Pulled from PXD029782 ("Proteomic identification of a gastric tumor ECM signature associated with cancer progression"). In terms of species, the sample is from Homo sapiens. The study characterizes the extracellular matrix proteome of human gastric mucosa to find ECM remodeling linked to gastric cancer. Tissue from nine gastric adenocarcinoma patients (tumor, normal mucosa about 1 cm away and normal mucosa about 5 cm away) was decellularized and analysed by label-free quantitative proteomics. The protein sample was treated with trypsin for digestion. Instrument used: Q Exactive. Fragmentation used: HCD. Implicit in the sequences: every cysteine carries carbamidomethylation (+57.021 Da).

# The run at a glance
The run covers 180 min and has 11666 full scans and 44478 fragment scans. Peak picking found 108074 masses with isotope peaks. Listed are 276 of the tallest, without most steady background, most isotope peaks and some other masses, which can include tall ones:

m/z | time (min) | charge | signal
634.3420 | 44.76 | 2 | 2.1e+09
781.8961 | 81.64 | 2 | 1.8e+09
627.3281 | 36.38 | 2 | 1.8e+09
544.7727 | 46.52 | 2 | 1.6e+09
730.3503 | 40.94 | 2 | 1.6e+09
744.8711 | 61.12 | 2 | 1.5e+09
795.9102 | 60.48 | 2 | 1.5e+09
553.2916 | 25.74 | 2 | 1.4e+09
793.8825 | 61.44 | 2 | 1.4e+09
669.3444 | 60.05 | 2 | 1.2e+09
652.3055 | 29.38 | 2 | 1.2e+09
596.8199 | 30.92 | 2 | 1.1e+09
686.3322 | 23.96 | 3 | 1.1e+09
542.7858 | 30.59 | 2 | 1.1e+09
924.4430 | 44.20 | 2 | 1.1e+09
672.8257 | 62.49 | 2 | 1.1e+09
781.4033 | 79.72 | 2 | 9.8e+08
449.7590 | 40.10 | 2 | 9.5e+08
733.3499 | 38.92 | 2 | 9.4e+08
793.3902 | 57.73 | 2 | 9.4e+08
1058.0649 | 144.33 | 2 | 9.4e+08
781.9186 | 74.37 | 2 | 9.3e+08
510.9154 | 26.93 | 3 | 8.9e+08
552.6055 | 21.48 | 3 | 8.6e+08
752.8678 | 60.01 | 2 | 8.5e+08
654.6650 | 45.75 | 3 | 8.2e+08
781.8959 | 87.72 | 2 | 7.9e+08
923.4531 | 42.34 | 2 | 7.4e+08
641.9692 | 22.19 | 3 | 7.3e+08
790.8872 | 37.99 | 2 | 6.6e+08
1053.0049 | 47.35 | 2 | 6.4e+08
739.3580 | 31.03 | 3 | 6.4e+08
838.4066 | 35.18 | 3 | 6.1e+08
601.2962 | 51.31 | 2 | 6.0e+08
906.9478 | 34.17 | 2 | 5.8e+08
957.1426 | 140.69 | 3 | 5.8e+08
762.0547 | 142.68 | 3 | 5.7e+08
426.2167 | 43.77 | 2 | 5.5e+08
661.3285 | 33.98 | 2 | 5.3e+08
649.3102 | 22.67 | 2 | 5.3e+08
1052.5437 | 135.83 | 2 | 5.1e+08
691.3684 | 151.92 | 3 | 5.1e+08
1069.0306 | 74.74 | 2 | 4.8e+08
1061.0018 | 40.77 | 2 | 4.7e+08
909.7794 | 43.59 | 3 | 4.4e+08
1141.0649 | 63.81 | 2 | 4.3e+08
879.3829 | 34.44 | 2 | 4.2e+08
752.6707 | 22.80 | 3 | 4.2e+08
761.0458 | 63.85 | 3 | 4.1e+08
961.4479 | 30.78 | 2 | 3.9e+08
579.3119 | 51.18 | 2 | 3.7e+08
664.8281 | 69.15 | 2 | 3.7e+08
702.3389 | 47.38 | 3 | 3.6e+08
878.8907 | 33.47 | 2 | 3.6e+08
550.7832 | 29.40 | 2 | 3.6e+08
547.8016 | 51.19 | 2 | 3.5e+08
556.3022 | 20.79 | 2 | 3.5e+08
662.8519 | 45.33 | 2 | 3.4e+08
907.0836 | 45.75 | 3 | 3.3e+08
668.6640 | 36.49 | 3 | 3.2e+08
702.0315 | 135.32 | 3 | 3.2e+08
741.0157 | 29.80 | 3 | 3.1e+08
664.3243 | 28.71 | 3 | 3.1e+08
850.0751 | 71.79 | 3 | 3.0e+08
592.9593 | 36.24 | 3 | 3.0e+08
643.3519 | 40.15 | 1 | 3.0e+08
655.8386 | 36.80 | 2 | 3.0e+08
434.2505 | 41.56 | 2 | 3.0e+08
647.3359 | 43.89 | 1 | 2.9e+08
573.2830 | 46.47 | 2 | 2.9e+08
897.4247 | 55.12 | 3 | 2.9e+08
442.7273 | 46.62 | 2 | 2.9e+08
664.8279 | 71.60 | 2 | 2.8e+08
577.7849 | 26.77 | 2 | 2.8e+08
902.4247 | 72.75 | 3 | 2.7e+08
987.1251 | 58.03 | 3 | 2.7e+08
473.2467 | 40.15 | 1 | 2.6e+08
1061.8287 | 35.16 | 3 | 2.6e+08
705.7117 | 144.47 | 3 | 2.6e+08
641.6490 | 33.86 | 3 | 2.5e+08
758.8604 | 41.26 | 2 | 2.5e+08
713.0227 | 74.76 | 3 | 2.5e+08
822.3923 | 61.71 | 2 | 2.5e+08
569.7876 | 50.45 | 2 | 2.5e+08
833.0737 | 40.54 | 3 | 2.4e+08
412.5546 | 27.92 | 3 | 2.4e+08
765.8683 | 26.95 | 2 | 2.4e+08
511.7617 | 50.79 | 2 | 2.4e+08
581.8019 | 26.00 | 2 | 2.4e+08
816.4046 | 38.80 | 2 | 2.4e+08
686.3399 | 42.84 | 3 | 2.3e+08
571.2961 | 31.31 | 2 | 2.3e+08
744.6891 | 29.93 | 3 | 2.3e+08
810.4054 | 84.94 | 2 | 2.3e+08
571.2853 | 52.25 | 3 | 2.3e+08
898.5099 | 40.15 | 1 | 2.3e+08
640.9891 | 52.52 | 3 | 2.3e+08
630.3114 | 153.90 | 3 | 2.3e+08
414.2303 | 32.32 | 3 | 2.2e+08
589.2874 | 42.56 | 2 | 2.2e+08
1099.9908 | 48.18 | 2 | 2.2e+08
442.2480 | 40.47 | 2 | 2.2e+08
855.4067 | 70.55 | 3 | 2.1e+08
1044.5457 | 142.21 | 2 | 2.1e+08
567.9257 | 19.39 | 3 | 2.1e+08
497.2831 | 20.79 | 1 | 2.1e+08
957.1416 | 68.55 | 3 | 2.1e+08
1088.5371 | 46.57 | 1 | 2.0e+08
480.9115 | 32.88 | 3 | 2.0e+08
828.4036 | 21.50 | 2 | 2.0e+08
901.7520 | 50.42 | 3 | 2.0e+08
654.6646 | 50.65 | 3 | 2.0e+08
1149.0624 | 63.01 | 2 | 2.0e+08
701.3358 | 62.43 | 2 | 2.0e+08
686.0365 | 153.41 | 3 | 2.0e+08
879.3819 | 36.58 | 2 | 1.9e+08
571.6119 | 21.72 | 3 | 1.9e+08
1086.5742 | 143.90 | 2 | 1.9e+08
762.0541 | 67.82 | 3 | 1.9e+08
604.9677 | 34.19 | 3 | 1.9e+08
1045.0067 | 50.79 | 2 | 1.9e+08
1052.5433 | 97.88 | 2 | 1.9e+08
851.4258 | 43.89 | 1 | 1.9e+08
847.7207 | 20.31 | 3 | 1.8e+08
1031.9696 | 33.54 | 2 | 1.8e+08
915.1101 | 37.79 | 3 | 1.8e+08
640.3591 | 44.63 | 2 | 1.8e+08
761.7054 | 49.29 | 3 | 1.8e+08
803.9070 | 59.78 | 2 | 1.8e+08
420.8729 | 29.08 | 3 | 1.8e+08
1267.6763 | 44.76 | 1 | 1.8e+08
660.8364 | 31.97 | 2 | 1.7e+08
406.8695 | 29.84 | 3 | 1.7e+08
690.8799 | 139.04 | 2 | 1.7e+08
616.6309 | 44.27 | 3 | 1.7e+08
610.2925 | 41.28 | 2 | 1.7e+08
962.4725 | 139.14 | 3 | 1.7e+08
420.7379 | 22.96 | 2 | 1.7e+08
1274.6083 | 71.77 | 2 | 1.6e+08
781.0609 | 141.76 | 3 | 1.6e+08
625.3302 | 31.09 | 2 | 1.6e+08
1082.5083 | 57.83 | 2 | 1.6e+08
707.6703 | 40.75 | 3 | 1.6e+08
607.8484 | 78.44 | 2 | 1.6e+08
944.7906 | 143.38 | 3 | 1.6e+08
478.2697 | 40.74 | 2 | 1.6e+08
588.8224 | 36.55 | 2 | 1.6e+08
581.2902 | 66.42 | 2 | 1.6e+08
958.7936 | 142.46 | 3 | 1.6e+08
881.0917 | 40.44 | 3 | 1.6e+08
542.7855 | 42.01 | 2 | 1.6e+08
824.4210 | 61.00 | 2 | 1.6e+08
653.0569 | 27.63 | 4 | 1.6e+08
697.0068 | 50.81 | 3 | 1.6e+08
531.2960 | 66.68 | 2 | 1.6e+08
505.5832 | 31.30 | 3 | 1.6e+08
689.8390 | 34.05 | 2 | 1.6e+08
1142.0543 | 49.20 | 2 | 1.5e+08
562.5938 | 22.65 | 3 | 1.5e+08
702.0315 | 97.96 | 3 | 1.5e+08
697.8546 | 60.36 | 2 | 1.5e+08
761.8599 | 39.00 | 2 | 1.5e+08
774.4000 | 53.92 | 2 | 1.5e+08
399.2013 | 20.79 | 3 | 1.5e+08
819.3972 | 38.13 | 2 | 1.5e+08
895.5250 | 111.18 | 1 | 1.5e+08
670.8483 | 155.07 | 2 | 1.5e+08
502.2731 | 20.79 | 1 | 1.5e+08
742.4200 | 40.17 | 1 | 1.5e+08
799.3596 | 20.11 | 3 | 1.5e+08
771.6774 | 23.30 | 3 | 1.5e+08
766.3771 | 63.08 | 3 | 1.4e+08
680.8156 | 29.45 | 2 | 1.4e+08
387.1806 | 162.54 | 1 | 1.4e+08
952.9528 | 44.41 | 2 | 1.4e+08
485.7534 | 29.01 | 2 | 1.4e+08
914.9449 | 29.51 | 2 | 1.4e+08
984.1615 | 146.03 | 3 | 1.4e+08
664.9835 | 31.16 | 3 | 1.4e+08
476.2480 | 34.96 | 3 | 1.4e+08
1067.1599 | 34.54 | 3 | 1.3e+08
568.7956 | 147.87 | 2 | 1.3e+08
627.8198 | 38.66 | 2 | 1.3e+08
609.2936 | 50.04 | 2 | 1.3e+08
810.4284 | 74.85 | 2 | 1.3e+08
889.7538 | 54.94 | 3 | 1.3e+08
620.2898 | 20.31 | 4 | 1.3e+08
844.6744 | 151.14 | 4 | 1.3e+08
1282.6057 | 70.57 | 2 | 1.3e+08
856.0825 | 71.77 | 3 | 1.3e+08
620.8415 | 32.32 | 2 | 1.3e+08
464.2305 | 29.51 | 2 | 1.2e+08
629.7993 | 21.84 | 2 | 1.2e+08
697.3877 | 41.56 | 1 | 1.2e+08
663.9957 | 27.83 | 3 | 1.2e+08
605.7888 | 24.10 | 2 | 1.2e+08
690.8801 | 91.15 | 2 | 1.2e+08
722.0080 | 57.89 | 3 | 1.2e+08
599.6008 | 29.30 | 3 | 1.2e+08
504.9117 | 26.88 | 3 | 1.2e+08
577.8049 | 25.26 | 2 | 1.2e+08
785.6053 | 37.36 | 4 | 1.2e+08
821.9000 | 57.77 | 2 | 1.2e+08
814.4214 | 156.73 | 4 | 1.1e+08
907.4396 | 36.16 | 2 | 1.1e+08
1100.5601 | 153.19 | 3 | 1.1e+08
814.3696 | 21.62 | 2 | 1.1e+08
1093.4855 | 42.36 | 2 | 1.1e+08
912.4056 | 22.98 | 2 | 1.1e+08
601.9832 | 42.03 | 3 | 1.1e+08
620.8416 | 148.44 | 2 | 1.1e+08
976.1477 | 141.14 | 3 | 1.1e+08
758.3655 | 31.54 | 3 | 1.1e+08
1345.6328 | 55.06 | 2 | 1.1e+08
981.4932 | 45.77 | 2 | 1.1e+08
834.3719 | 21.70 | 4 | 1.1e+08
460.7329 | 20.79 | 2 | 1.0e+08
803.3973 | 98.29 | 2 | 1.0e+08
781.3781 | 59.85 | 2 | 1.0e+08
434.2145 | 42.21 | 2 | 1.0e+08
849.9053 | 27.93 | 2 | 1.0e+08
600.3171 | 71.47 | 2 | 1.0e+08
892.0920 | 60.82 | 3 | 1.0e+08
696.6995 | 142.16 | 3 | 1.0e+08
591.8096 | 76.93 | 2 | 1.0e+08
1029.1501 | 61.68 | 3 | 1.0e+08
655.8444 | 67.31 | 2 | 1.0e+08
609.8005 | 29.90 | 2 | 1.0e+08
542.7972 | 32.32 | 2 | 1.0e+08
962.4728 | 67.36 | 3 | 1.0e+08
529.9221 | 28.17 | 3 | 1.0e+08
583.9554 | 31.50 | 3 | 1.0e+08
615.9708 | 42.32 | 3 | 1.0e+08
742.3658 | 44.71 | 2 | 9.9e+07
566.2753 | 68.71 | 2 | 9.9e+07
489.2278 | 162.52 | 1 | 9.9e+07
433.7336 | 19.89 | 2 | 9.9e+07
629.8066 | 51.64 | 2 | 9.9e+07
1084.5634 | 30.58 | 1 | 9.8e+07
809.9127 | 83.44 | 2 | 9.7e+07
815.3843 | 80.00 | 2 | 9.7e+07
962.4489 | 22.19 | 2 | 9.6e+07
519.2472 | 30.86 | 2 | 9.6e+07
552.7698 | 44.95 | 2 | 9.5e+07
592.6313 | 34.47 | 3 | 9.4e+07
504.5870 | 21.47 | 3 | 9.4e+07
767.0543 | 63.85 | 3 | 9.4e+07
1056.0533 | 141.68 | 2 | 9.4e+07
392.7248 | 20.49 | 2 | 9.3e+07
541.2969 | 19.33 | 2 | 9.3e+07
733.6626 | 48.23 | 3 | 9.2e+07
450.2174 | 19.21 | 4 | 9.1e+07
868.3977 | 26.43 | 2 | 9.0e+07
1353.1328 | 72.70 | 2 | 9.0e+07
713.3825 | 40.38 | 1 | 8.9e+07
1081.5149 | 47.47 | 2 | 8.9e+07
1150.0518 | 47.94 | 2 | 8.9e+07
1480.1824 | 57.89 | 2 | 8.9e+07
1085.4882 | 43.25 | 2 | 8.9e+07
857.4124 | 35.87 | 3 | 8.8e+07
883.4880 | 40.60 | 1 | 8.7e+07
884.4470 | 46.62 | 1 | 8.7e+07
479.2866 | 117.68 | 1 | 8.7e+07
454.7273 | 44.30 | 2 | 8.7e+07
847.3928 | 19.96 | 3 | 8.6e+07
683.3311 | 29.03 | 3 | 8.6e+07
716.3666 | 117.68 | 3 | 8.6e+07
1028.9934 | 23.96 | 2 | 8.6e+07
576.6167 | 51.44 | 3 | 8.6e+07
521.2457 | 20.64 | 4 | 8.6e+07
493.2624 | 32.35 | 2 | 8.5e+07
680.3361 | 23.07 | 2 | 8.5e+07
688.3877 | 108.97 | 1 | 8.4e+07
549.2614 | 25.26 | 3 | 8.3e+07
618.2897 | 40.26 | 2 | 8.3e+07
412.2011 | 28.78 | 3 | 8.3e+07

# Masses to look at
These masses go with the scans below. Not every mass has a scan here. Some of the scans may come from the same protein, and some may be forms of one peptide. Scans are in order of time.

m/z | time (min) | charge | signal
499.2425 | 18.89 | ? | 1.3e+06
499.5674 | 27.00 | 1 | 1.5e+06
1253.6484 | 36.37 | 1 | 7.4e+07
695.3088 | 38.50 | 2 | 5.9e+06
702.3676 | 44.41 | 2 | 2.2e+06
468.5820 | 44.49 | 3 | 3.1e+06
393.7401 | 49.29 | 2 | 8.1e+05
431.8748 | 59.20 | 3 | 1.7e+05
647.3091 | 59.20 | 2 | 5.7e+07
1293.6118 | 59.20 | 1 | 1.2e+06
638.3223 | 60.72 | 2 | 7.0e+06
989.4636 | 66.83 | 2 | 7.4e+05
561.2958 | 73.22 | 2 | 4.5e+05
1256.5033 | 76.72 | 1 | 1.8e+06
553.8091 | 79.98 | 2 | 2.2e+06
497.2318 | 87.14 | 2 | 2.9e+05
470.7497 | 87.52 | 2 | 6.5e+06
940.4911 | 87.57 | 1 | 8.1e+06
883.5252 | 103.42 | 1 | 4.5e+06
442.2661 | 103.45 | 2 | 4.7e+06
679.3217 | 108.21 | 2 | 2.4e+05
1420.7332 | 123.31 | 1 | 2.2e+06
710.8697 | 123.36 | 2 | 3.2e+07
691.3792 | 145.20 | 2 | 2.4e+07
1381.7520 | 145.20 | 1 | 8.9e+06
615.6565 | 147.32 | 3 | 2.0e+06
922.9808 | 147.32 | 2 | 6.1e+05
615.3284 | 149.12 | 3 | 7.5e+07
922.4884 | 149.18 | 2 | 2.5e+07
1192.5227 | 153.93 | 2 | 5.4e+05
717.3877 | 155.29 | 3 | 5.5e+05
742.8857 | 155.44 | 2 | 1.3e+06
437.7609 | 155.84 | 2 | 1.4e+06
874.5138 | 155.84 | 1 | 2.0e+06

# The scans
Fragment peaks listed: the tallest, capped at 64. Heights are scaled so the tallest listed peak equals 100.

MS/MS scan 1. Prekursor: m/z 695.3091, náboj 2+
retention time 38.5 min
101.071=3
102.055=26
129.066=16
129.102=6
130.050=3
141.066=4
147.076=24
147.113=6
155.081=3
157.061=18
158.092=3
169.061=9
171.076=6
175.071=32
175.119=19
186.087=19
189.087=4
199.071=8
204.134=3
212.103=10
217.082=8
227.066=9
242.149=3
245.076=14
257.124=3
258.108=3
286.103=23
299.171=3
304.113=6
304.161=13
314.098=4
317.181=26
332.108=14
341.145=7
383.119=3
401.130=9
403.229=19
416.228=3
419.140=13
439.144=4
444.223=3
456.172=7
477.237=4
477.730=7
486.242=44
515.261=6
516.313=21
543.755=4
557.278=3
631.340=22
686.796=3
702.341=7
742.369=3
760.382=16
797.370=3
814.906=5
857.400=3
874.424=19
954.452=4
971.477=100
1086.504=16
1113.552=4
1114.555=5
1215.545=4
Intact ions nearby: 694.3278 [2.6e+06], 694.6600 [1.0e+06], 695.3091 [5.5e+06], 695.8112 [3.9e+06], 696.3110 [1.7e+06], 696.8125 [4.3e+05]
Peak labels: 102.055 [immonium E] | 147.076 [a2+] | 157.061 [b2-H2O+] | 158.092 [y1-NH3+] | 175.071 [b2+] | 175.119 [y1+] | 189.087 [int SE-CO] | 199.071 [int SE-H2O] | 212.103 [int PN] | 217.082 [int SE] | 227.066 [int ED-H2O] | 245.076 [int ED] | 286.103 [b3-H2O+] | 304.113 [b3+] | 304.161 [y2+] | 314.098 [int SED-H2O] | 332.108 [int SED] | 341.145 [int PNE] | 401.130 [b4-H2O+] | 403.229 [y3+] | 419.140 [b4+] | 456.172 [int EDPN] | 477.237 [y8-H2O++] | 477.730 [y8-NH3++] | 486.242 [y8++] | 516.313 [y4+] | 543.755 [y9++] | 631.340 [y5+] | 686.796 [precursor-NH3++] | 742.369 [y6-H2O+] | 760.382 [y6+] | 857.400 [y7-NH3+] | 874.424 [y7+] | 954.452 [y8-NH3+] | 971.477 [y8+] | 1086.504 [y9+] | 1215.545 [y10+]
Candidate: SSEDPNEDIVER
ID confidence: firm, 99%

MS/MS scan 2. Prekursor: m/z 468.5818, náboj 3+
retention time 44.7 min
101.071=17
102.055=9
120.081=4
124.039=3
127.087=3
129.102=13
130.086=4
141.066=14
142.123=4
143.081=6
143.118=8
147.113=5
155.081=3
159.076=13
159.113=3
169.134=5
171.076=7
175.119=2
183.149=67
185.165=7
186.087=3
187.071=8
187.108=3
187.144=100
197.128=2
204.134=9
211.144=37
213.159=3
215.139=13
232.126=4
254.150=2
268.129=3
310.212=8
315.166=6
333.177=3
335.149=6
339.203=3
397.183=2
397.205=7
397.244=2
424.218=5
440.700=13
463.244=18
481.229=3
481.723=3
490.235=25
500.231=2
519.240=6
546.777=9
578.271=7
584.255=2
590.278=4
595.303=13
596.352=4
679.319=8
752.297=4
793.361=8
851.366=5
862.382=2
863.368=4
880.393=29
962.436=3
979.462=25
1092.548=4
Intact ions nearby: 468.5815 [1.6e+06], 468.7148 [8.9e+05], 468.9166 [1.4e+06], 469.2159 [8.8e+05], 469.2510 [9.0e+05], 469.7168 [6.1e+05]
Peak labels: 129.102 [y1-H2O+] | 130.086 [y1-NH3+] | 147.113 [y1+] | 159.113 [int VS-CO] | 183.149 [int LP-CO] | 185.165 [int IV-CO] | 187.108 [int VS] | 187.144 [a2+] | 197.128 [b2-H2O+] | 211.144 [int LP] | 213.159 [int IV] | 215.139 [b2+] | 232.126 [y3++] | 310.212 [int PIV] | 397.183 [y6++] | 397.205 [y10+++] | 397.244 [int PIVS] | 440.700 [y7++] | 463.244 [y3+] | 481.229 [y8-H2O++] | 481.723 [y8-NH3++] | 490.235 [y8++] | 546.777 [y9++] | 578.271 [y4+] | 595.303 [y10++] | 679.319 [y5+] | 793.361 [y6+] | 862.382 [y7-H2O+] | 863.368 [y7-NH3+] | 880.393 [y7+] | 962.436 [y8-NH3+] | 979.462 [y8+] | 1092.548 [y9+]
Candidate: TLPIVSNTDCRK
ID confidence: firm, 99%

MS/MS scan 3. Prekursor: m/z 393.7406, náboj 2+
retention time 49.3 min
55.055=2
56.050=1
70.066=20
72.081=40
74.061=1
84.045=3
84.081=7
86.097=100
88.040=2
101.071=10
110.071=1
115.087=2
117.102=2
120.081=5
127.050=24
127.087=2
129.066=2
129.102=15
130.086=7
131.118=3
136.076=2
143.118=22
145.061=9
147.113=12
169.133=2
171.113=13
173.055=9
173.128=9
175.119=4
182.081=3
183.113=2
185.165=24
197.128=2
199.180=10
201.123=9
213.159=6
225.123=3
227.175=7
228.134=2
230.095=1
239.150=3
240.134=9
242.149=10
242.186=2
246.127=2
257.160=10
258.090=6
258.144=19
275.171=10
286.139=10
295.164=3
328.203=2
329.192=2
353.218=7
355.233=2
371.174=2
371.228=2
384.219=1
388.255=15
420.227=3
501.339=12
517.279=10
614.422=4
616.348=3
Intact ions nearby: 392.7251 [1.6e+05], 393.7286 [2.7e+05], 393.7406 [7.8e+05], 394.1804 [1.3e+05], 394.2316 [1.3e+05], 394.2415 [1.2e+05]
Peak labels: 84.045 [immonium Q-NH3] | 84.081 [immonium K-NH3] | 86.097 [immonium L/I] | 88.040 [immonium D] | 101.071 [immonium Q] | 129.102 [y1-H2O+] | 130.086 [y1-NH3+] | 145.061 [a2+] | 147.113 [y1+] | 173.055 [b2+] | 257.160 [y2-H2O+] | 258.144 [a3+] | 275.171 [y2+] | 286.139 [b3+] | 355.233 [int LIQ] | 371.228 [y3-NH3+] | 388.255 [y3+] | 501.339 [y4+] | 614.422 [y5+]
Candidate: GDLLIQK
ID confidence: firm, 99%

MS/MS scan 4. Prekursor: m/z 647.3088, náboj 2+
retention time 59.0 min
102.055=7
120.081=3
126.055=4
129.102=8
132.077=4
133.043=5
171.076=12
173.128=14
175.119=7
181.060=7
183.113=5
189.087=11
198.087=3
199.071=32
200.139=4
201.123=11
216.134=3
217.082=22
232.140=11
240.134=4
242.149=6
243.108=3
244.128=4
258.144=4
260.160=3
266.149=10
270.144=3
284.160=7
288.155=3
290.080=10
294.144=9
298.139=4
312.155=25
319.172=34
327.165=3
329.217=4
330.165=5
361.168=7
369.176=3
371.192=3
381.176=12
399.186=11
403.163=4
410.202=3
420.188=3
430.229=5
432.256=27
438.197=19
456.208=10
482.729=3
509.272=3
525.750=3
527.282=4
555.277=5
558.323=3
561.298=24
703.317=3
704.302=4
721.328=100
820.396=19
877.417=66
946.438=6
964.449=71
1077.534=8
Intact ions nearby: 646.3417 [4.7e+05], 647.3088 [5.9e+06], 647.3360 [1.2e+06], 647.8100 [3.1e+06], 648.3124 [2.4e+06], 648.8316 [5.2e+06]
Peak labels: 102.055 [a1+] | 133.043 [immonium C(cam)] | 173.128 [int SL-CO] | 175.119 [y1+] | 183.113 [int SL-H2O] | 189.087 [a2+] | 199.071 [b2-H2O+] | 201.123 [int SL] | 217.082 [b2+] | 232.140 [y2+] | 240.134 [int LSG-H2O] | 244.128 [int SGV] | 258.144 [int LSG] | 270.144 [int SLS-H2O] | 288.155 [int SLS] | 290.080 [int CE] | 312.155 [b3-H2O+] | 319.172 [y3+] | 330.165 [b3+] | 361.168 [y6++] | 399.186 [b4-H2O+] | 403.163 [int CEI] | 432.256 [y4+] | 456.208 [b5-H2O+] | 482.729 [y9++] | 555.277 [b6-H2O+] | 561.298 [y5+] | 703.317 [y6-H2O+] | 704.302 [y6-NH3+] | 721.328 [y6+] | 820.396 [y7+] | 877.417 [y8+] | 946.438 [y9-H2O+] | 964.449 [y9+] | 1077.534 [y10+]
Candidate: ESLSGVCEISGR
ID confidence: firm, 99%

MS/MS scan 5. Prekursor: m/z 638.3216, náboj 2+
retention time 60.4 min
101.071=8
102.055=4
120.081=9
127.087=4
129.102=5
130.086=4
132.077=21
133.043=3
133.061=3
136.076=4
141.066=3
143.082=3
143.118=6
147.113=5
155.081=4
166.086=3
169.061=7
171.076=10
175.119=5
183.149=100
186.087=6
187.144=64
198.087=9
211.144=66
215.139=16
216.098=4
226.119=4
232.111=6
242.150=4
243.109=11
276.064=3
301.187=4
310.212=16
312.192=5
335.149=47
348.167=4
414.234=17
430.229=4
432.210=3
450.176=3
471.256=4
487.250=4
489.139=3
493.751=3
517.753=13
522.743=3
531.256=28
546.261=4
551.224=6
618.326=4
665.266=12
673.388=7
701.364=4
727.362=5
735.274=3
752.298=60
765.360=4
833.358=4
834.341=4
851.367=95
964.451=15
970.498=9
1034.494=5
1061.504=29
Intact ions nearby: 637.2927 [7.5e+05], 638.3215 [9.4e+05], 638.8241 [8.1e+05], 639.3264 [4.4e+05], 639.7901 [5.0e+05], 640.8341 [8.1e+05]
Compared with scan 2, this peptide measures about 128.09 Da lighter. Recurring here: scan 2's b2+. Moved by the same mass: that scan's y3+ to 335.149 (y2+ here), y4+ to 450.176 (y3+ here), y5+ to 551.224 (y4+ here), y6+ to 665.266 (y5+ here), y7+ to 752.298 (y6+ here).
Peak labels: 133.043 [immonium C(cam)] | 175.119 [y1+] | 183.149 [int LP-CO] | 187.144 [a2+] | 198.087 [int NT-H2O] | 211.144 [int LP] | 215.139 [b2+] | 216.098 [int NT] | 276.064 [int DC] | 310.212 [int PIV] | 312.192 [b3+] | 335.149 [y2+] | 414.234 [int IVSN] | 450.176 [y3+] | 522.743 [y9-NH3++] | 531.256 [y9++] | 551.224 [y4+] | 665.266 [y5+] | 735.274 [y6-NH3+] | 752.298 [y6+] | 833.358 [y7-H2O+] | 834.341 [y7-NH3+] | 851.367 [y7+] | 964.451 [y8+] | 1061.504 [y9+]
Candidate: TLPIVSNTDCR
ID confidence: firm, 99%

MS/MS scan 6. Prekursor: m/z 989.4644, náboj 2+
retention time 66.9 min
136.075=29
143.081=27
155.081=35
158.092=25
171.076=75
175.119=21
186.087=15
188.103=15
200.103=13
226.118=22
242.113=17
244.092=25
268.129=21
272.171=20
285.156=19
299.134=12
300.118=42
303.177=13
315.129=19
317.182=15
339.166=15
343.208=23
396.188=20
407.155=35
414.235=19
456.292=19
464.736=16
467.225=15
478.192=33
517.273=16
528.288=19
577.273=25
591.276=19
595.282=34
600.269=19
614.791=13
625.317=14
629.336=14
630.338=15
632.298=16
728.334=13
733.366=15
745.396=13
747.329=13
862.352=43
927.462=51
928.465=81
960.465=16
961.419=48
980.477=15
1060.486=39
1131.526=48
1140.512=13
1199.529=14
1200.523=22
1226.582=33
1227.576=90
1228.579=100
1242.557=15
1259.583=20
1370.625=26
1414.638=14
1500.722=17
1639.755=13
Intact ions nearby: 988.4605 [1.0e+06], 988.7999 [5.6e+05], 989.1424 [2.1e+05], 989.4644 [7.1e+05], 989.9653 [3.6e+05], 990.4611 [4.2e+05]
Peak labels: 136.075 [immonium Y] | 315.129 [int DQA] | 407.155 [b3+] | 478.192 [b4+] | 517.273 [y5+] | 591.276 [b5+] | 632.298 [y6+] | 747.329 [y7+] | 862.352 [y8+] | 961.419 [y9+] | 1060.486 [y10+] | 1131.526 [y11+] | 1242.557 [y12-NH3+] | 1259.583 [y12+] | 1370.625 [y13-NH3+] | 1500.722 [y14+]
Candidate: YDQALQQAVVDDDANNAK
ID confidence: firm, 99%

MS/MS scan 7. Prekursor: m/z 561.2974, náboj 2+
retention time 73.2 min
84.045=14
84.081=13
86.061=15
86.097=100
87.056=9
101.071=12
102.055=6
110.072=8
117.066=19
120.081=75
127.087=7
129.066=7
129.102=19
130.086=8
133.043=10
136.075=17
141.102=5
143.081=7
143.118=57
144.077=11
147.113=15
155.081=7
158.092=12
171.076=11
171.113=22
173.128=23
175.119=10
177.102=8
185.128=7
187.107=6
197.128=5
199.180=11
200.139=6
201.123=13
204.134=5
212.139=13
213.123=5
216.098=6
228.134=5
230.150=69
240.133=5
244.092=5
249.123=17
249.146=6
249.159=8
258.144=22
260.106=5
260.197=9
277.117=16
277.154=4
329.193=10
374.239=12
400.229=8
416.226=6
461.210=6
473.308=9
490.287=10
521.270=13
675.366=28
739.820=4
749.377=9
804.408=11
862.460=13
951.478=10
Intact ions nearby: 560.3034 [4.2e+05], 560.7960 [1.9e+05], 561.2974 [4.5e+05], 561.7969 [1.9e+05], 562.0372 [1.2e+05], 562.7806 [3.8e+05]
Peak labels: 84.045 [immonium E-H2O] | 84.081 [immonium K-NH3] | 86.097 [immonium L/I] | 87.056 [immonium N] | 102.055 [immonium E] | 120.081 [immonium F] | 129.102 [y1-H2O+] | 130.086 [y1-NH3+] | 143.118 [a2+] | 147.113 [y1+] | 171.113 [b2+] | 260.197 [y2+] | 374.239 [y3+] | 473.308 [y4+] | 675.366 [y6+] | 804.408 [y7+] | 951.478 [y8+]
Candidate: AVFESDVNLK
ID confidence: firm, 99%

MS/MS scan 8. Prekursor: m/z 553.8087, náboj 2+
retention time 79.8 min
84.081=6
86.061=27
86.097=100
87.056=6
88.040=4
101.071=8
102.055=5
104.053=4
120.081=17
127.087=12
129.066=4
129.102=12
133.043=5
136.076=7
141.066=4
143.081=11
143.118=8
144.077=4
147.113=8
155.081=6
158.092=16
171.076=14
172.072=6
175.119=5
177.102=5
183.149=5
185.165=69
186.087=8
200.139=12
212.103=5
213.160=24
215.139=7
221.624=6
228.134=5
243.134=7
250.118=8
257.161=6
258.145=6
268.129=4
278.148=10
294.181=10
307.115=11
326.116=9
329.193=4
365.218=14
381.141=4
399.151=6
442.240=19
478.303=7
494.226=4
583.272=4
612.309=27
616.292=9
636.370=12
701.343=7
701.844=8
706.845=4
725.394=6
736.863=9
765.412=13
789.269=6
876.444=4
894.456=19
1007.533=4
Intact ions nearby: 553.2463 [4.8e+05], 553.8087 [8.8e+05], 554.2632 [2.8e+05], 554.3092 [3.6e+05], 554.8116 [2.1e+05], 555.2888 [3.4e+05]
Peak labels: 84.081 [immonium K-NH3] | 86.097 [immonium L/I] | 102.055 [immonium E] | 120.081 [immonium F] | 129.102 [y1-H2O+] | 147.113 [y1+] | 185.165 [a2+] | 213.160 [b2+] | 215.139 [int TI] | 243.134 [int LE] | 294.181 [y2+] | 365.218 [y3+] | 478.303 [y4+] | 636.370 [y6+] | 765.412 [y7+] | 876.444 [y8-H2O+] | 894.456 [y8+] | 1007.533 [y9+]
Candidate: VLEEGTIAFK
ID confidence: firm, 99%

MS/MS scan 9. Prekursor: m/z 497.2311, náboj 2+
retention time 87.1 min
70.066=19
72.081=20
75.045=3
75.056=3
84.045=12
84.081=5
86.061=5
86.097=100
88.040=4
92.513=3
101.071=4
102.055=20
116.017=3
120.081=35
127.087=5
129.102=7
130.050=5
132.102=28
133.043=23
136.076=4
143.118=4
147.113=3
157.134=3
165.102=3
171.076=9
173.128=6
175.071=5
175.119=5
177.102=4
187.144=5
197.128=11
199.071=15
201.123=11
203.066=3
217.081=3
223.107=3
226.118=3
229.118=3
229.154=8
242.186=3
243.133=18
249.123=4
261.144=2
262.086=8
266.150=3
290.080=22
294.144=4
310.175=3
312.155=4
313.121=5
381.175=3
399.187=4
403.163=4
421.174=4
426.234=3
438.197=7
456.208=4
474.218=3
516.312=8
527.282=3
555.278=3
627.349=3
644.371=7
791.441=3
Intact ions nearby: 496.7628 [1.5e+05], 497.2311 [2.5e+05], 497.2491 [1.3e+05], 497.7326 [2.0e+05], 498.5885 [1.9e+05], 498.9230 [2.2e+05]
Relative to scan 4, the neutral mass is about 300.16 Da lighter. The peaks in common include that scan's b2+. Shifted by that mass: scan 4's y4+ to 132.102 (y1+ here), y5+ to 261.144 (y2+ here), y6+ to 421.174 (y3+ here).
Peak labels: 72.081 [immonium V] | 84.045 [immonium E-H2O] | 86.097 [immonium L/I] | 102.055 [a1+] | 132.102 [y1+] | 133.043 [immonium C(cam)] | 173.128 [int SL-CO] | 199.071 [b2-H2O+] | 201.123 [int SL] | 217.081 [b2+] | 243.133 [y2-H2O+] | 261.144 [y2+] | 262.086 [int CE-CO] | 290.080 [int CE] | 312.155 [b3-H2O+] | 399.187 [b4-H2O+] | 403.163 [y3-H2O+] | 421.174 [y3+] | 456.208 [b5-H2O+] | 474.218 [b5+] | 555.278 [b6-H2O+]
Candidate: ESLSGVCEI
ID confidence: firm, 99%

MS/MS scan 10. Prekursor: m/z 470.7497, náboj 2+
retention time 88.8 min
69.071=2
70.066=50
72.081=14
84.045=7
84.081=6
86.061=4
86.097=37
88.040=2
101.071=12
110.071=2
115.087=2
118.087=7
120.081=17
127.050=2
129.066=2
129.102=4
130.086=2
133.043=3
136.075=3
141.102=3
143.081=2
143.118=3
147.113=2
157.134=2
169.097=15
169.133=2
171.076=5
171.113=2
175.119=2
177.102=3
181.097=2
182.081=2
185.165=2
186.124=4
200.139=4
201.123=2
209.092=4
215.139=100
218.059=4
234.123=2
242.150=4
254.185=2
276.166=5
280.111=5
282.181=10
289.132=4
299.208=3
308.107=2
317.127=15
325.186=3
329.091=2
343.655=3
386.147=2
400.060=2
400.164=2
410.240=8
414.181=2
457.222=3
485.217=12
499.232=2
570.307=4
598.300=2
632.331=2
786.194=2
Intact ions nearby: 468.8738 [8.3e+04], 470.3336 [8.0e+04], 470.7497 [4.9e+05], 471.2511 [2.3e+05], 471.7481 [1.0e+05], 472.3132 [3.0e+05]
Peak labels: 70.066 [immonium P] | 72.081 [immonium V] | 84.045 [immonium Q-NH3] | 86.097 [immonium L/I] | 101.071 [immonium Q] | 118.087 [y1+] | 133.043 [a1+] | 141.102 [int PA-CO] | 169.097 [int PA] | 215.139 [y2+] | 218.059 [b2+] | 242.150 [int IQ] | 282.181 [int PAI] | 289.132 [a3+] | 317.127 [b3+] | 325.186 [y3-H2O+] | 410.240 [int PAIQ] | 414.181 [b4+] | 457.222 [a5+] | 485.217 [b5+] | 570.307 [a6+] | 598.300 [b6+]
Candidate: CGVPAIQPV
ID confidence: firm, 99%

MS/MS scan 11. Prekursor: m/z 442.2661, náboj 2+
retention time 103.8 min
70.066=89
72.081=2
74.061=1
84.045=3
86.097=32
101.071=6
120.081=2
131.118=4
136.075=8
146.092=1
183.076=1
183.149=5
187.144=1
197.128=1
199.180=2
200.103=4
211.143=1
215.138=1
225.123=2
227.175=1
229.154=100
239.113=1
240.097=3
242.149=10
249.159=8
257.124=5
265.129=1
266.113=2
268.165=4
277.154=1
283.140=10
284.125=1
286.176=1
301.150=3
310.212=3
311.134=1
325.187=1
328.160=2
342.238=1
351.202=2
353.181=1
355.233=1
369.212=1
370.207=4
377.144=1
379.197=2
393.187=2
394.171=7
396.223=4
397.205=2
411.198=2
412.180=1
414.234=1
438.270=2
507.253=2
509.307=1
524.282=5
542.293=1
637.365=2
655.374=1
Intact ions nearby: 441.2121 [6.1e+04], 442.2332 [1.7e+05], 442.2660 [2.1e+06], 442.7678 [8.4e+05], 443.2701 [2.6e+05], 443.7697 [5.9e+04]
Peak labels: 70.066 [immonium P] | 74.061 [immonium T] | 84.045 [immonium Q-NH3] | 86.097 [immonium L/I] | 101.071 [immonium Q] | 187.144 [int TL-CO] | 197.128 [int TL-H2O] | 200.103 [int QA] | 211.143 [y2-H2O+] | 215.138 [int TL] | 225.123 [b2-NH3+] | 229.154 [y2+] | 242.149 [b2+] | 257.124 [int QQ] | 268.165 [int ATL-H2O] | 283.140 [int QAT-H2O] | 286.176 [int ATL] | 301.150 [int QAT] | 328.160 [int QQA] | 342.238 [y3+] | 353.181 [b3-NH3+] | 370.207 [b3+] | 414.234 [int QATL] | 524.282 [b5-H2O+] | 542.293 [b5+] | 637.365 [b6-H2O+] | 655.374 [b6+]
Candidate: LQQATLPI
ID confidence: good, 90%

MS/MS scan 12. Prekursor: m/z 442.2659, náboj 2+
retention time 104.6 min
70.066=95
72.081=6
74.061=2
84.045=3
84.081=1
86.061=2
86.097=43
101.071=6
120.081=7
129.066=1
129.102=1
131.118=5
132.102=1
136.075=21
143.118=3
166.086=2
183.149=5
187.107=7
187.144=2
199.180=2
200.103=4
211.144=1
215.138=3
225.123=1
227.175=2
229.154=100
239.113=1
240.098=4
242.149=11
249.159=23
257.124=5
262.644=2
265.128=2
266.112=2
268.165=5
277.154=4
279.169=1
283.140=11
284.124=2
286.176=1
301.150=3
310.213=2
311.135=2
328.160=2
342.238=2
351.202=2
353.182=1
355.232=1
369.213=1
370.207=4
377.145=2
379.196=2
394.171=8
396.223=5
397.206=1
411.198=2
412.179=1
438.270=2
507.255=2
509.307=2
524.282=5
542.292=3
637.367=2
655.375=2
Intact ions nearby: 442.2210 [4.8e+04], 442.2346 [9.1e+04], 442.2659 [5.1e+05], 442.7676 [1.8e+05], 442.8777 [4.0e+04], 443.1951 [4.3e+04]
Same precursor as scan 11. Shared peaks include scan 11's b2+, b3+, b5+, b6+, y2+ and y3+.
Peak labels: 70.066 [immonium P] | 74.061 [immonium T] | 84.045 [immonium Q-NH3] | 86.097 [immonium L/I] | 101.071 [immonium Q] | 132.102 [y1+] | 187.144 [int TL-CO] | 200.103 [int QA] | 211.144 [y2-H2O+] | 215.138 [int TL] | 225.123 [b2-NH3+] | 229.154 [y2+] | 242.149 [b2+] | 257.124 [int QQ] | 268.165 [int ATL-H2O] | 283.140 [int QAT-H2O] | 286.176 [int ATL] | 301.150 [int QAT] | 328.160 [int QQA] | 342.238 [y3+] | 353.182 [b3-NH3+] | 370.207 [b3+] | 524.282 [b5-H2O+] | 542.292 [b5+] | 637.367 [b6-H2O+] | 655.375 [b6+]
Candidate: LQQATLPI
ID confidence: good, 95%

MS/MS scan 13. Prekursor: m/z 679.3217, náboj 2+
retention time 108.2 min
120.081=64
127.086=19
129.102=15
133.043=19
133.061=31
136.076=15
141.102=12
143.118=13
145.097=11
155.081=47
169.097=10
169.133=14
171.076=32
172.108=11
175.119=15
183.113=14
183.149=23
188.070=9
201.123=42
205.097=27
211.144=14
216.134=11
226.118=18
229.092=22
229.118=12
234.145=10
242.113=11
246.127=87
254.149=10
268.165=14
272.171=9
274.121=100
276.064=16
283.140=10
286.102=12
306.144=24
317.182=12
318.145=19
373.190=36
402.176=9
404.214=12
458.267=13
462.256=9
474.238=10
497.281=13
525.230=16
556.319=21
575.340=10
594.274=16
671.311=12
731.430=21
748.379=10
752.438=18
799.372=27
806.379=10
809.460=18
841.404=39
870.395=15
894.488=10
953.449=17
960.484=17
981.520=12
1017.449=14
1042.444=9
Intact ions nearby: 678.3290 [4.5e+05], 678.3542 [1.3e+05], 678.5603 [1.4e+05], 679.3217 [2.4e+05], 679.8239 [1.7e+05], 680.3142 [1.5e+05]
Peak labels: 129.102 [y1-H2O+] | 133.043 [immonium C(cam)] | 136.076 [immonium Y] | 216.134 [y2-H2O+] | 234.145 [y2+] | 276.064 [b2+] | 462.256 [y4+] | 575.340 [y5+] | 731.430 [y7+] | 894.488 [y8+] | 981.520 [y9+]
Candidate: N[+0.9840]CTSYGVLDISK
ID confidence: fair, 75%

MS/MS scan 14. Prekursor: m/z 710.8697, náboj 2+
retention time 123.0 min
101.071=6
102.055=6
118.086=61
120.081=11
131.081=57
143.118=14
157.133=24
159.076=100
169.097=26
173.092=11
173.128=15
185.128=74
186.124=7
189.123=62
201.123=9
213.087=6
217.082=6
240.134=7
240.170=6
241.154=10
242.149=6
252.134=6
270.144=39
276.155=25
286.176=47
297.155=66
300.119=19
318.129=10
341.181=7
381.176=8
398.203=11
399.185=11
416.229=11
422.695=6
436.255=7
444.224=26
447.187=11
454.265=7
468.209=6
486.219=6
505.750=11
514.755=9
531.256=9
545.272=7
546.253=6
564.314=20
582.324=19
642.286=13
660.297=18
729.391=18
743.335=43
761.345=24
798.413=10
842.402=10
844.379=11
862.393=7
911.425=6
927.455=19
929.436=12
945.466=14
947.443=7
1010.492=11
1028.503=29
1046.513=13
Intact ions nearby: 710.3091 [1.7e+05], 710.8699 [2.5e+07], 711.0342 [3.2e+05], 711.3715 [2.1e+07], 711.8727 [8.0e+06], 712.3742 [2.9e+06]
Peak labels: 101.071 [immonium Q] | 102.055 [immonium E] | 118.086 [y1+] | 120.081 [immonium F] | 157.133 [a2+] | 185.128 [b2+] | 189.123 [y2+] | 252.134 [int ATP-H2O] | 270.144 [int ATP] | 276.155 [y3+] | 286.176 [b3+] | 297.155 [int PAQ] | 300.119 [int SET-H2O] | 318.129 [int SET] | 341.181 [int ATPA] | 398.203 [int TPAQ] | 436.255 [b5-H2O+] | 444.224 [int PAQF] | 454.265 [b5+] | 531.256 [int PAQFS] | 564.314 [b6-H2O+] | 582.324 [b6+] | 660.297 [int PAQFSE] | 729.391 [b7+] | 798.413 [b8-H2O+] | 927.455 [b9-H2O+] | 945.466 [b9+] | 1028.503 [b10-H2O+] | 1046.513 [b10+]
Candidate: LATPAQFSETVSAV
ID confidence: firm, 99%

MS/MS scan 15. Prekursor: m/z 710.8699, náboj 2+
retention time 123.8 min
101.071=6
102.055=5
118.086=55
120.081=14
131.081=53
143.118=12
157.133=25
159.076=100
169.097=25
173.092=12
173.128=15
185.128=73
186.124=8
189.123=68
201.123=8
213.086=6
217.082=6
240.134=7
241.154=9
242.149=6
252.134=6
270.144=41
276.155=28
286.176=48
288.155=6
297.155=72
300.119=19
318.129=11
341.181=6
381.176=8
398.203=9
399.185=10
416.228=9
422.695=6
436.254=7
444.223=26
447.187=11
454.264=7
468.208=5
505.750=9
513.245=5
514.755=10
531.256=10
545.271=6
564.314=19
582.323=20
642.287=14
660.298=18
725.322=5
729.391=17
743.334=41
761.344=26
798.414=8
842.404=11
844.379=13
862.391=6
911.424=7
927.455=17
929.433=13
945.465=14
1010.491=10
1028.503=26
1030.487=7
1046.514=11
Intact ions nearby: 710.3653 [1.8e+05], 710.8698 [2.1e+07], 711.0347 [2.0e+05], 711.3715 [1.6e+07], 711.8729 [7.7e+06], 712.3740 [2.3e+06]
Same precursor as scan 14. Recurring here: scan 14's b5+, b6+, b7+, b9+, b10+, y1+, y2+ and y3+.
Peak labels: 101.071 [immonium Q] | 102.055 [immonium E] | 118.086 [y1+] | 120.081 [immonium F] | 157.133 [a2+] | 185.128 [b2+] | 189.123 [y2+] | 252.134 [int ATP-H2O] | 270.144 [int ATP] | 276.155 [y3+] | 286.176 [b3+] | 288.155 [int TVS] | 297.155 [int PAQ] | 300.119 [int SET-H2O] | 318.129 [int SET] | 341.181 [int ATPA] | 398.203 [int TPAQ] | 436.254 [b5-H2O+] | 444.223 [int PAQF] | 454.264 [b5+] | 531.256 [int PAQFS] | 564.314 [b6-H2O+] | 582.323 [b6+] | 660.298 [int PAQFSE] | 729.391 [b7+] | 798.414 [b8-H2O+] | 927.455 [b9-H2O+] | 945.465 [b9+] | 1028.503 [b10-H2O+] | 1046.514 [b10+]
Candidate: LATPAQFSETVSAV
ID confidence: firm, 99%

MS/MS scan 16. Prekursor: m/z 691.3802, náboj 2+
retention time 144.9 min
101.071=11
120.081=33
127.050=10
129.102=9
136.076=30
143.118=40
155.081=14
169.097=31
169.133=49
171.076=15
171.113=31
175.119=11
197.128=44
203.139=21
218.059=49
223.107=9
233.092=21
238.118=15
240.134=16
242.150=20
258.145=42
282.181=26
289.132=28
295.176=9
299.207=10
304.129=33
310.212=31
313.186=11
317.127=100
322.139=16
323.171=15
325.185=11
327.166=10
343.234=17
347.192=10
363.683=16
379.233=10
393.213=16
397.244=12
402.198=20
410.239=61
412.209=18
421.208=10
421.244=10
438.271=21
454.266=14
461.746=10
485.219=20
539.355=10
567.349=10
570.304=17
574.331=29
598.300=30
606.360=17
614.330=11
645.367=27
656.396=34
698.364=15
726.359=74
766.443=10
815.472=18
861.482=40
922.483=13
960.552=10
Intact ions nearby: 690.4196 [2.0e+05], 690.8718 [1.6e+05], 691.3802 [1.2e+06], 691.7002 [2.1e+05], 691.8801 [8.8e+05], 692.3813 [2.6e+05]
Compared with scan 10, this peptide measures about 441.26 Da heavier. Shared peaks include that scan's b2+, b3+, b5+ and b6+. Shifted by that mass: scan 10's y2+ to 656.396 (y7+ here).
Peak labels: 101.071 [immonium Q] | 203.139 [y2+] | 218.059 [b2+] | 240.134 [int LSG-H2O] | 242.150 [y3-H2O+] | 258.145 [int LSG] | 282.181 [int PAI] | 289.132 [a3+] | 310.212 [int PVL] | 313.186 [int AIQ] | 317.127 [b3+] | 325.185 [int QPV] | 347.192 [y4+] | 397.244 [int PVLS] | 410.239 [int PAIQ] | 438.271 [int IQPV] | 454.266 [int PVLSG] | 485.219 [b5+] | 567.349 [int PVLSGL] | 570.304 [a6+] | 598.300 [b6+] | 606.360 [int PAIQPV] | 656.396 [y7+] | 698.364 [a7+] | 726.359 [b7+] | 766.443 [y8-H2O+] | 922.483 [b9+]
Candidate: CGVPAIQPVLSGLA
ID confidence: firm, 99%

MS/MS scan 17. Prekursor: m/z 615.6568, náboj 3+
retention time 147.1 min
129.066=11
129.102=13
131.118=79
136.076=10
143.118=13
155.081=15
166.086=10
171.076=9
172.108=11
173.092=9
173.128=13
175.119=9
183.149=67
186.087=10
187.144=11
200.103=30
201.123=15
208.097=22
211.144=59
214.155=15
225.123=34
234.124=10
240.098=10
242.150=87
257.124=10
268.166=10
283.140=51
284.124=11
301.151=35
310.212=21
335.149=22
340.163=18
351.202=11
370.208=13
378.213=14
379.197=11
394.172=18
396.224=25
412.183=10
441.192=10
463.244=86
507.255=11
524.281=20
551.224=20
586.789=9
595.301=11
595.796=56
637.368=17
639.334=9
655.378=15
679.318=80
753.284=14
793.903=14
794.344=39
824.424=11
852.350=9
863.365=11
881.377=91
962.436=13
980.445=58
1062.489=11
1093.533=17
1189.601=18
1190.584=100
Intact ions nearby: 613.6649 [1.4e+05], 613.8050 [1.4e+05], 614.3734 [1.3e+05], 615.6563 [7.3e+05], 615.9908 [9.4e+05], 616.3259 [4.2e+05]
Compared with scan 11, this peptide measures about 961.43 Da heavier. The peaks in common include scan 11's b2+, b3+ and b6+. Moved by the same mass: scan 11's y2+ to 1190.584 (y10+ here).
Peak labels: 129.102 [y1-H2O+] | 155.081 [int AT-H2O] | 172.108 [int QA-CO] | 173.092 [int AT] | 183.149 [int LP-CO] | 200.103 [int QA] | 211.144 [int LP] | 214.155 [a2+] | 225.123 [b2-NH3+] | 242.150 [b2+] | 257.124 [int QQ] | 283.140 [int QAT-H2O] | 301.151 [int QAT] | 310.212 [int PIV] | 340.163 [y5++] | 370.208 [b3+] | 441.192 [y7++] | 463.244 [y3+] | 524.281 [b5-H2O+] | 586.789 [y10-H2O++] | 595.796 [y10++] | 637.368 [b6-H2O+] | 655.378 [b6+] | 679.318 [y5+] | 794.344 [y6+] | 863.365 [y7-H2O+] | 881.377 [y7+] | 962.436 [y8-H2O+] | 980.445 [y8+] | 1093.533 [y9+] | 1190.584 [y10+]
Candidate: LQQATLPIVSN[+0.9840]TDCRK
ID confidence: firm, 99%

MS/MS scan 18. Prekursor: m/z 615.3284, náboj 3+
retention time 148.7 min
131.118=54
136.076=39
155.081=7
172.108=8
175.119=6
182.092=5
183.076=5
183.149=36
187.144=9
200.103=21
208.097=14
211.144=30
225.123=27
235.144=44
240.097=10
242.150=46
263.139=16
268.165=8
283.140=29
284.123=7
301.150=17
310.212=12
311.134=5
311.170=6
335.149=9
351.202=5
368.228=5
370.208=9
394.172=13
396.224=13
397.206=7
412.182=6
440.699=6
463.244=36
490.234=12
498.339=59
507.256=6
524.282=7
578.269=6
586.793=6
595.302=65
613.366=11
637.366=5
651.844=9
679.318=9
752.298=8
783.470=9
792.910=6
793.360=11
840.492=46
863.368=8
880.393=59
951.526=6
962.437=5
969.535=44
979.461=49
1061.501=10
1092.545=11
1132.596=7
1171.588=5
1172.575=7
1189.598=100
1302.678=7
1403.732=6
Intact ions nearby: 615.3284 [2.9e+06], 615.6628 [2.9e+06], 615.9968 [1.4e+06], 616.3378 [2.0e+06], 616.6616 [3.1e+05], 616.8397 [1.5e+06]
Relative to scan 17, the neutral mass is about 0.99 Da lighter. Recurring here: that scan's b2+, b3+, y3+ and y5+. Moved by the same mass, divided by the ion's charge: that scan's y6+ to 793.360, y7+ to 880.393, y7++ to 440.699, y8+ to 979.461, y9+ to 1092.545.
Peak labels: 172.108 [int QA-CO] | 183.149 [int LP-CO] | 200.103 [int QA] | 211.144 [int LP] | 225.123 [b2-NH3+] | 242.150 [b2+] | 283.140 [int QAT-H2O] | 301.150 [int QAT] | 310.212 [int PIV] | 370.208 [b3+] | 440.699 [y7++] | 463.244 [y3+] | 490.234 [y8++] | 524.282 [b5-H2O+] | 578.269 [y4+] | 586.793 [y10-NH3++] | 595.302 [y10++] | 637.366 [b6-H2O+] | 651.844 [y11++] | 679.318 [y5+] | 792.910 [y14-H2O++] | 793.360 [y6+] | 863.368 [y7-NH3+] | 880.393 [y7+] | 962.437 [y8-NH3+] | 979.461 [y8+] | 1092.545 [y9+] | 1171.588 [y10-H2O+] | 1172.575 [y10-NH3+] | 1189.598 [y10+] | 1302.678 [y11+] | 1403.732 [y12+]
Candidate: LQQATLPIVSNTDCRK
ID confidence: firm, 99%

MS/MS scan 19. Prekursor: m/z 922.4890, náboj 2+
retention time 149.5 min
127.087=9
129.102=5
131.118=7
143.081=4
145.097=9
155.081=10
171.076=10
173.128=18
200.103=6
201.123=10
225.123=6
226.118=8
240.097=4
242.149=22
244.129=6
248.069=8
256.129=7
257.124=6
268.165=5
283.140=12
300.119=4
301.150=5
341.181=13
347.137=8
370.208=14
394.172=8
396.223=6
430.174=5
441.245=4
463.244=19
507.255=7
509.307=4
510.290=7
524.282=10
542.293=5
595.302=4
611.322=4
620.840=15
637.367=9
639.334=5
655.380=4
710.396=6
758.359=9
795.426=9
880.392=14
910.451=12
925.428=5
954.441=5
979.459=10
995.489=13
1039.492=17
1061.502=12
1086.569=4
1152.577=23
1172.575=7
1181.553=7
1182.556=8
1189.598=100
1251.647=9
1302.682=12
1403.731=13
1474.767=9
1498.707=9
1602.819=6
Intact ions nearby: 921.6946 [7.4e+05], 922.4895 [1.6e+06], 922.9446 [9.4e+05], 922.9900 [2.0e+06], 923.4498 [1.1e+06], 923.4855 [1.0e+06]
The same neutral mass as scan 18, in a different charge state. Recurring here: scan 18's b3+, y3+, y7+, y8+, y10+, y10++, y11+ and y12+.
Peak labels: 129.102 [y1-H2O+] | 200.103 [int QA] | 225.123 [b2-NH3+] | 242.149 [b2+] | 257.124 [int QQ] | 283.140 [int QAT-H2O] | 301.150 [int QAT] | 370.208 [b3+] | 441.245 [b4+] | 463.244 [y3+] | 524.282 [b5-H2O+] | 542.293 [b5+] | 595.302 [y10++] | 637.367 [b6-H2O+] | 655.380 [b6+] | 880.392 [y7+] | 979.459 [y8+] | 1172.575 [y10-NH3+] | 1189.598 [y10+] | 1302.682 [y11+] | 1403.731 [y12+] | 1474.767 [y13+] | 1602.819 [y14+]
Candidate: LQQATLPIVSNTDCRK
ID confidence: firm, 99%

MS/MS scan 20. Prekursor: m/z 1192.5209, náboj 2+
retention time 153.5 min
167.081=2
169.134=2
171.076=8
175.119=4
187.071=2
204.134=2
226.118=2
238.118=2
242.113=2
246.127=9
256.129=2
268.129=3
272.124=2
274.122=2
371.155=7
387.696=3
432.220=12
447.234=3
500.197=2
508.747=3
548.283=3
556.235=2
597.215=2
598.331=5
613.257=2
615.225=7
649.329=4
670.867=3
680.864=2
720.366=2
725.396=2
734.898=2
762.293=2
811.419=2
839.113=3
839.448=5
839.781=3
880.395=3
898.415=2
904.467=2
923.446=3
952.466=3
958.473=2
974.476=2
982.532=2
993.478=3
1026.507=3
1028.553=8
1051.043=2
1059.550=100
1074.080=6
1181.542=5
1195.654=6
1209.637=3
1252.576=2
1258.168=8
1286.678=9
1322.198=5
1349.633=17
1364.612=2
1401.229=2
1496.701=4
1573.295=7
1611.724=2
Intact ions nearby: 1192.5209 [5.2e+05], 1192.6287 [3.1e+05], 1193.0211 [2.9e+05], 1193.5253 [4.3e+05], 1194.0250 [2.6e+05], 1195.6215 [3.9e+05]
Peak labels: 204.134 [y2+] | 246.127 [a2+] | 274.122 [b2+] | 447.234 [y4+] | 548.283 [y5+] | 649.329 [y6+] | 720.366 [y7+] | 880.395 [y8+] | 993.478 [y9+] | 1181.542 [y11+] | 1252.576 [y12+] | 1349.633 [y13+] | 1496.701 [y14+] | 1611.724 [y15+]
Candidate: CLPSADEDFPAGMLCATTGWGK
ID confidence: firm, 99%

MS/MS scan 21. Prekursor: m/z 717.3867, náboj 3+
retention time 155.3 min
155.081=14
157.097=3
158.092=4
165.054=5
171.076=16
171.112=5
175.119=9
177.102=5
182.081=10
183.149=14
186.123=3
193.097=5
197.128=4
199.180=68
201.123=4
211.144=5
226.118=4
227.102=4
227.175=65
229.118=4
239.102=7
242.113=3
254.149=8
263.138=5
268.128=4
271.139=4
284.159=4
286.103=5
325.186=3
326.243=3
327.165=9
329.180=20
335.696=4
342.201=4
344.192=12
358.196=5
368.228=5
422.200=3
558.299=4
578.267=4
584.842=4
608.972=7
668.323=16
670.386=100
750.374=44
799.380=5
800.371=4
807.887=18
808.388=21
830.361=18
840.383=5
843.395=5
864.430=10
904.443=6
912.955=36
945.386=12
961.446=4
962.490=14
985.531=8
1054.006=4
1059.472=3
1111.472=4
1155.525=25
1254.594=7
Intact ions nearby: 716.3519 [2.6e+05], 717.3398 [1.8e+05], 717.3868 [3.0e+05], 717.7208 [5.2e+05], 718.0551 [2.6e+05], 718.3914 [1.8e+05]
Peak labels: 158.092 [y1-NH3+] | 175.119 [y1+] | 183.149 [int PL-CO] | 197.128 [int VP] | 199.180 [a2+] | 201.123 [int IS] | 211.144 [int PL] | 227.175 [b2+] | 229.118 [int LN[+0.9840]] | 326.243 [b3+] | 335.696 [y6++] | 368.228 [y3-NH3+] | 608.972 [y16+++] | 670.386 [y6+] | 750.374 [y13++] | 799.380 [y14-NH3++] | 807.887 [y14++] | 808.388 [y14++ 13C] | 864.430 [y15++] | 904.443 [y16-NH3++] | 912.955 [y16++] | 962.490 [y17++] | 985.531 [y9+]
Candidate: IIVPLN[+0.9840]NREN[+0.9840]ISDPTSPLR
ID confidence: tentative, 50%
Lower-ranked matches: IIVPLN[+0.9840]N[+0.9840]RENISDPTSPLR - speculative, 35%
The site of the modification is ambiguous.

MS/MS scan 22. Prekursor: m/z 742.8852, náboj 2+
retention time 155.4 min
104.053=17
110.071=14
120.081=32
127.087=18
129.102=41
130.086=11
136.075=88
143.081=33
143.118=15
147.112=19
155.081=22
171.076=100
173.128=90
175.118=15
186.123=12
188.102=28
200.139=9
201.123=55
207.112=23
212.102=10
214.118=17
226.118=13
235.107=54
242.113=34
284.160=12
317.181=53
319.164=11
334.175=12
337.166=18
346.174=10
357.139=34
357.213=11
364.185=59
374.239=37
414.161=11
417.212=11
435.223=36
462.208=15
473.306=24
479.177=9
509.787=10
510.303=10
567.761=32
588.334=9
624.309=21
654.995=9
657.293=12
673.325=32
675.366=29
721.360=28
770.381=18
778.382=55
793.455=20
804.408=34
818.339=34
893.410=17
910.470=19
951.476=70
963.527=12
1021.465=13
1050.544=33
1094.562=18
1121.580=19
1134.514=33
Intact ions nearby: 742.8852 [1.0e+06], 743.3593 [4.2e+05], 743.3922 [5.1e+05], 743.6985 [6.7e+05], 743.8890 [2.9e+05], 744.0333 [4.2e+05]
Relative to scan 7, the neutral mass is about 363.18 Da heavier. Shared peaks include that scan's y1+, y3+, y4+, y6+, y7+ and y8+.
Peak labels: 120.081 [immonium F] | 129.102 [y1-H2O+] | 130.086 [y1-NH3+] | 136.075 [immonium Y] | 147.112 [y1+] | 173.128 [a2+] | 201.123 [b2+] | 334.175 [int YAV] | 346.174 [b3-H2O+] | 357.213 [y3-NH3+] | 364.185 [b3+] | 374.239 [y3+] | 417.212 [b4-H2O+] | 435.223 [b4+] | 473.306 [y4+] | 479.177 [int FESD] | 588.334 [y5+] | 675.366 [y6+] | 804.408 [y7+] | 951.476 [y8+] | 1050.544 [y9+] | 1121.580 [y10+]
Candidate: SIYAVFESDVNLK
ID confidence: firm, 99%

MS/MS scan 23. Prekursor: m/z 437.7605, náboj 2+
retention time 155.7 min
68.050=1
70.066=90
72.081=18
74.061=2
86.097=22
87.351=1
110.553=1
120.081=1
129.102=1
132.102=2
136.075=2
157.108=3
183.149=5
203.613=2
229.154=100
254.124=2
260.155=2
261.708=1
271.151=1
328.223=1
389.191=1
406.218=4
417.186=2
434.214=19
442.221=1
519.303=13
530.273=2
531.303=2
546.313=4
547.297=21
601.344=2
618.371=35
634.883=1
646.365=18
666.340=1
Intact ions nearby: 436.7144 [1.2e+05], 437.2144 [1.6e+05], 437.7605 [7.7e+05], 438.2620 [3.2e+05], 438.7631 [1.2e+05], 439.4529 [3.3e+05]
Peak labels: 70.066 [immonium P] | 72.081 [immonium V] | 86.097 [immonium L/I] | 132.102 [y1+] | 136.075 [immonium Y] | 229.154 [y2+] | 254.124 [b2-NH3+] | 271.151 [b2+] | 328.223 [y3+] | 406.218 [a3+] | 417.186 [b3-NH3+] | 434.214 [b3+] | 519.303 [a4+] | 530.273 [b4-NH3+] | 547.297 [b4+] | 618.371 [a5+] | 646.365 [b5+]
Candidate: RNYIVPI
ID confidence: firm, 98%

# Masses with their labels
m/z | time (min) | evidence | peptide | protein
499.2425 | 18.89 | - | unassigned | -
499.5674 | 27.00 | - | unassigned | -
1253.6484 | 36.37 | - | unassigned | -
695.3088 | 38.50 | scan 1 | SSEDPNEDIVER | JCHAIN
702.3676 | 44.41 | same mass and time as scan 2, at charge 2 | TLPIVSNTDCRK | Chymotrypsinogen B (P00767) of Bos taurus, a contaminant
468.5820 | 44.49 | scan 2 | TLPIVSNTDCRK | Chymotrypsinogen B (P00767) of Bos taurus, a contaminant
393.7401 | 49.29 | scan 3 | GDLLIQK | CD36 (or a close relative)
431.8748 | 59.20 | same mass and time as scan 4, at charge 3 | ESLSGVCEISGR | DEFA5
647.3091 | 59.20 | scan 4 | ESLSGVCEISGR | DEFA5
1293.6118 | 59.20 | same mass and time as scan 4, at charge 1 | ESLSGVCEISGR | DEFA5
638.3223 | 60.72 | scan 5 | TLPIVSNTDCR | Chymotrypsinogen B (P00767) of Bos taurus, a contaminant
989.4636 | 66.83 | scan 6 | YDQALQQAVVDDDANNAK | CD81
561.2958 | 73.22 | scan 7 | AVFESDVNLK | CD36
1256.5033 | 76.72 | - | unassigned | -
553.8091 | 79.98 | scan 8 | VLEEGTIAFK | CD36
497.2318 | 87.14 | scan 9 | ESLSGVCEI | DEFA5
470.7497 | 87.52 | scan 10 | CGVPAIQPV | Chymotrypsinogen B (P00767) of Bos taurus, a contaminant
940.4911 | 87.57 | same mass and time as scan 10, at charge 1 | CGVPAIQPV | Chymotrypsinogen B (P00767) of Bos taurus, a contaminant
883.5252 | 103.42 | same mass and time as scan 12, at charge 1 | LQQATLPI | Chymotrypsinogen B (P00767) of Bos taurus, a contaminant
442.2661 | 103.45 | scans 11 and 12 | LQQATLPI | Chymotrypsinogen B (P00767) of Bos taurus, a contaminant
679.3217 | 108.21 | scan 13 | N[+0.9840]CTSYGVLDISK (uncertain) | CD36, if the peptide is right
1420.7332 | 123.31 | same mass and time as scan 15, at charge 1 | LATPAQFSETVSAV | Chymotrypsinogen B (P00767) of Bos taurus, a contaminant
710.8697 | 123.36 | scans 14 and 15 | LATPAQFSETVSAV | Chymotrypsinogen B (P00767) of Bos taurus, a contaminant
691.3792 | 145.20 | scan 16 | CGVPAIQPVLSGLA | Chymotrypsinogen B (P00767) of Bos taurus, a contaminant
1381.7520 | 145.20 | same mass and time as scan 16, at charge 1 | CGVPAIQPVLSGLA | Chymotrypsinogen B (P00767) of Bos taurus, a contaminant
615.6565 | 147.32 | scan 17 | LQQATLPIVSN[+0.9840]TDCRK | Chymotrypsinogen B (P00767) of Bos taurus, a contaminant
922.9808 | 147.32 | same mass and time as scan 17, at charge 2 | LQQATLPIVSN[+0.9840]TDCRK | Chymotrypsinogen B (P00767) of Bos taurus, a contaminant
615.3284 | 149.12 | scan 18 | LQQATLPIVSNTDCRK | Chymotrypsinogen B (P00767) of Bos taurus, a contaminant
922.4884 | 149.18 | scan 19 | LQQATLPIVSNTDCRK | Chymotrypsinogen B (P00767) of Bos taurus, a contaminant
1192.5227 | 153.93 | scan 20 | CLPSADEDFPAGMLCATTGWGK | Chymotrypsinogen B (P00767) of Bos taurus, a contaminant
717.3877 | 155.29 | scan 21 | IIVPLN[+0.9840]NREN[+0.9840]ISDPTSPLR (site uncertain) | JCHAIN
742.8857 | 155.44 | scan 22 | SIYAVFESDVNLK | CD36
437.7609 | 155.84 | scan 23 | RNYIVPI | CD36
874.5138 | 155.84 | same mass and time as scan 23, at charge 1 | RNYIVPI | CD36

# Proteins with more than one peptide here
- Scans 1 and 21: 2 peptides of Immunoglobulin J chain (JCHAIN, P01591). These scans cover residues 47-58 and 62-80 of its 159 residues.
- Scans 2, 5, 10, 11, 12, 14, 15, 16, 17, 18, 19 and 20: 8 peptides of Chymotrypsinogen B (P00767, Bos taurus), a common contaminant. These scans cover residues 1-14, 108-143 and 155-170 of its 245 residues.
- Scans 3, 7, 8, 22 and 23: 5 peptides of Platelet glycoprotein 4 (CD36, P16671). These scans cover residues 30-36, 43-52, 274-286 and 407-413 of its 472 residues. 1 of the peptides could also come from a close relative. Scan 13 may belong here too.
- Scans 4 and 9: 2 peptides of Defensin alpha 5 (DEFA5, Q01523). These scans cover residues 76-87 of its 94 residues.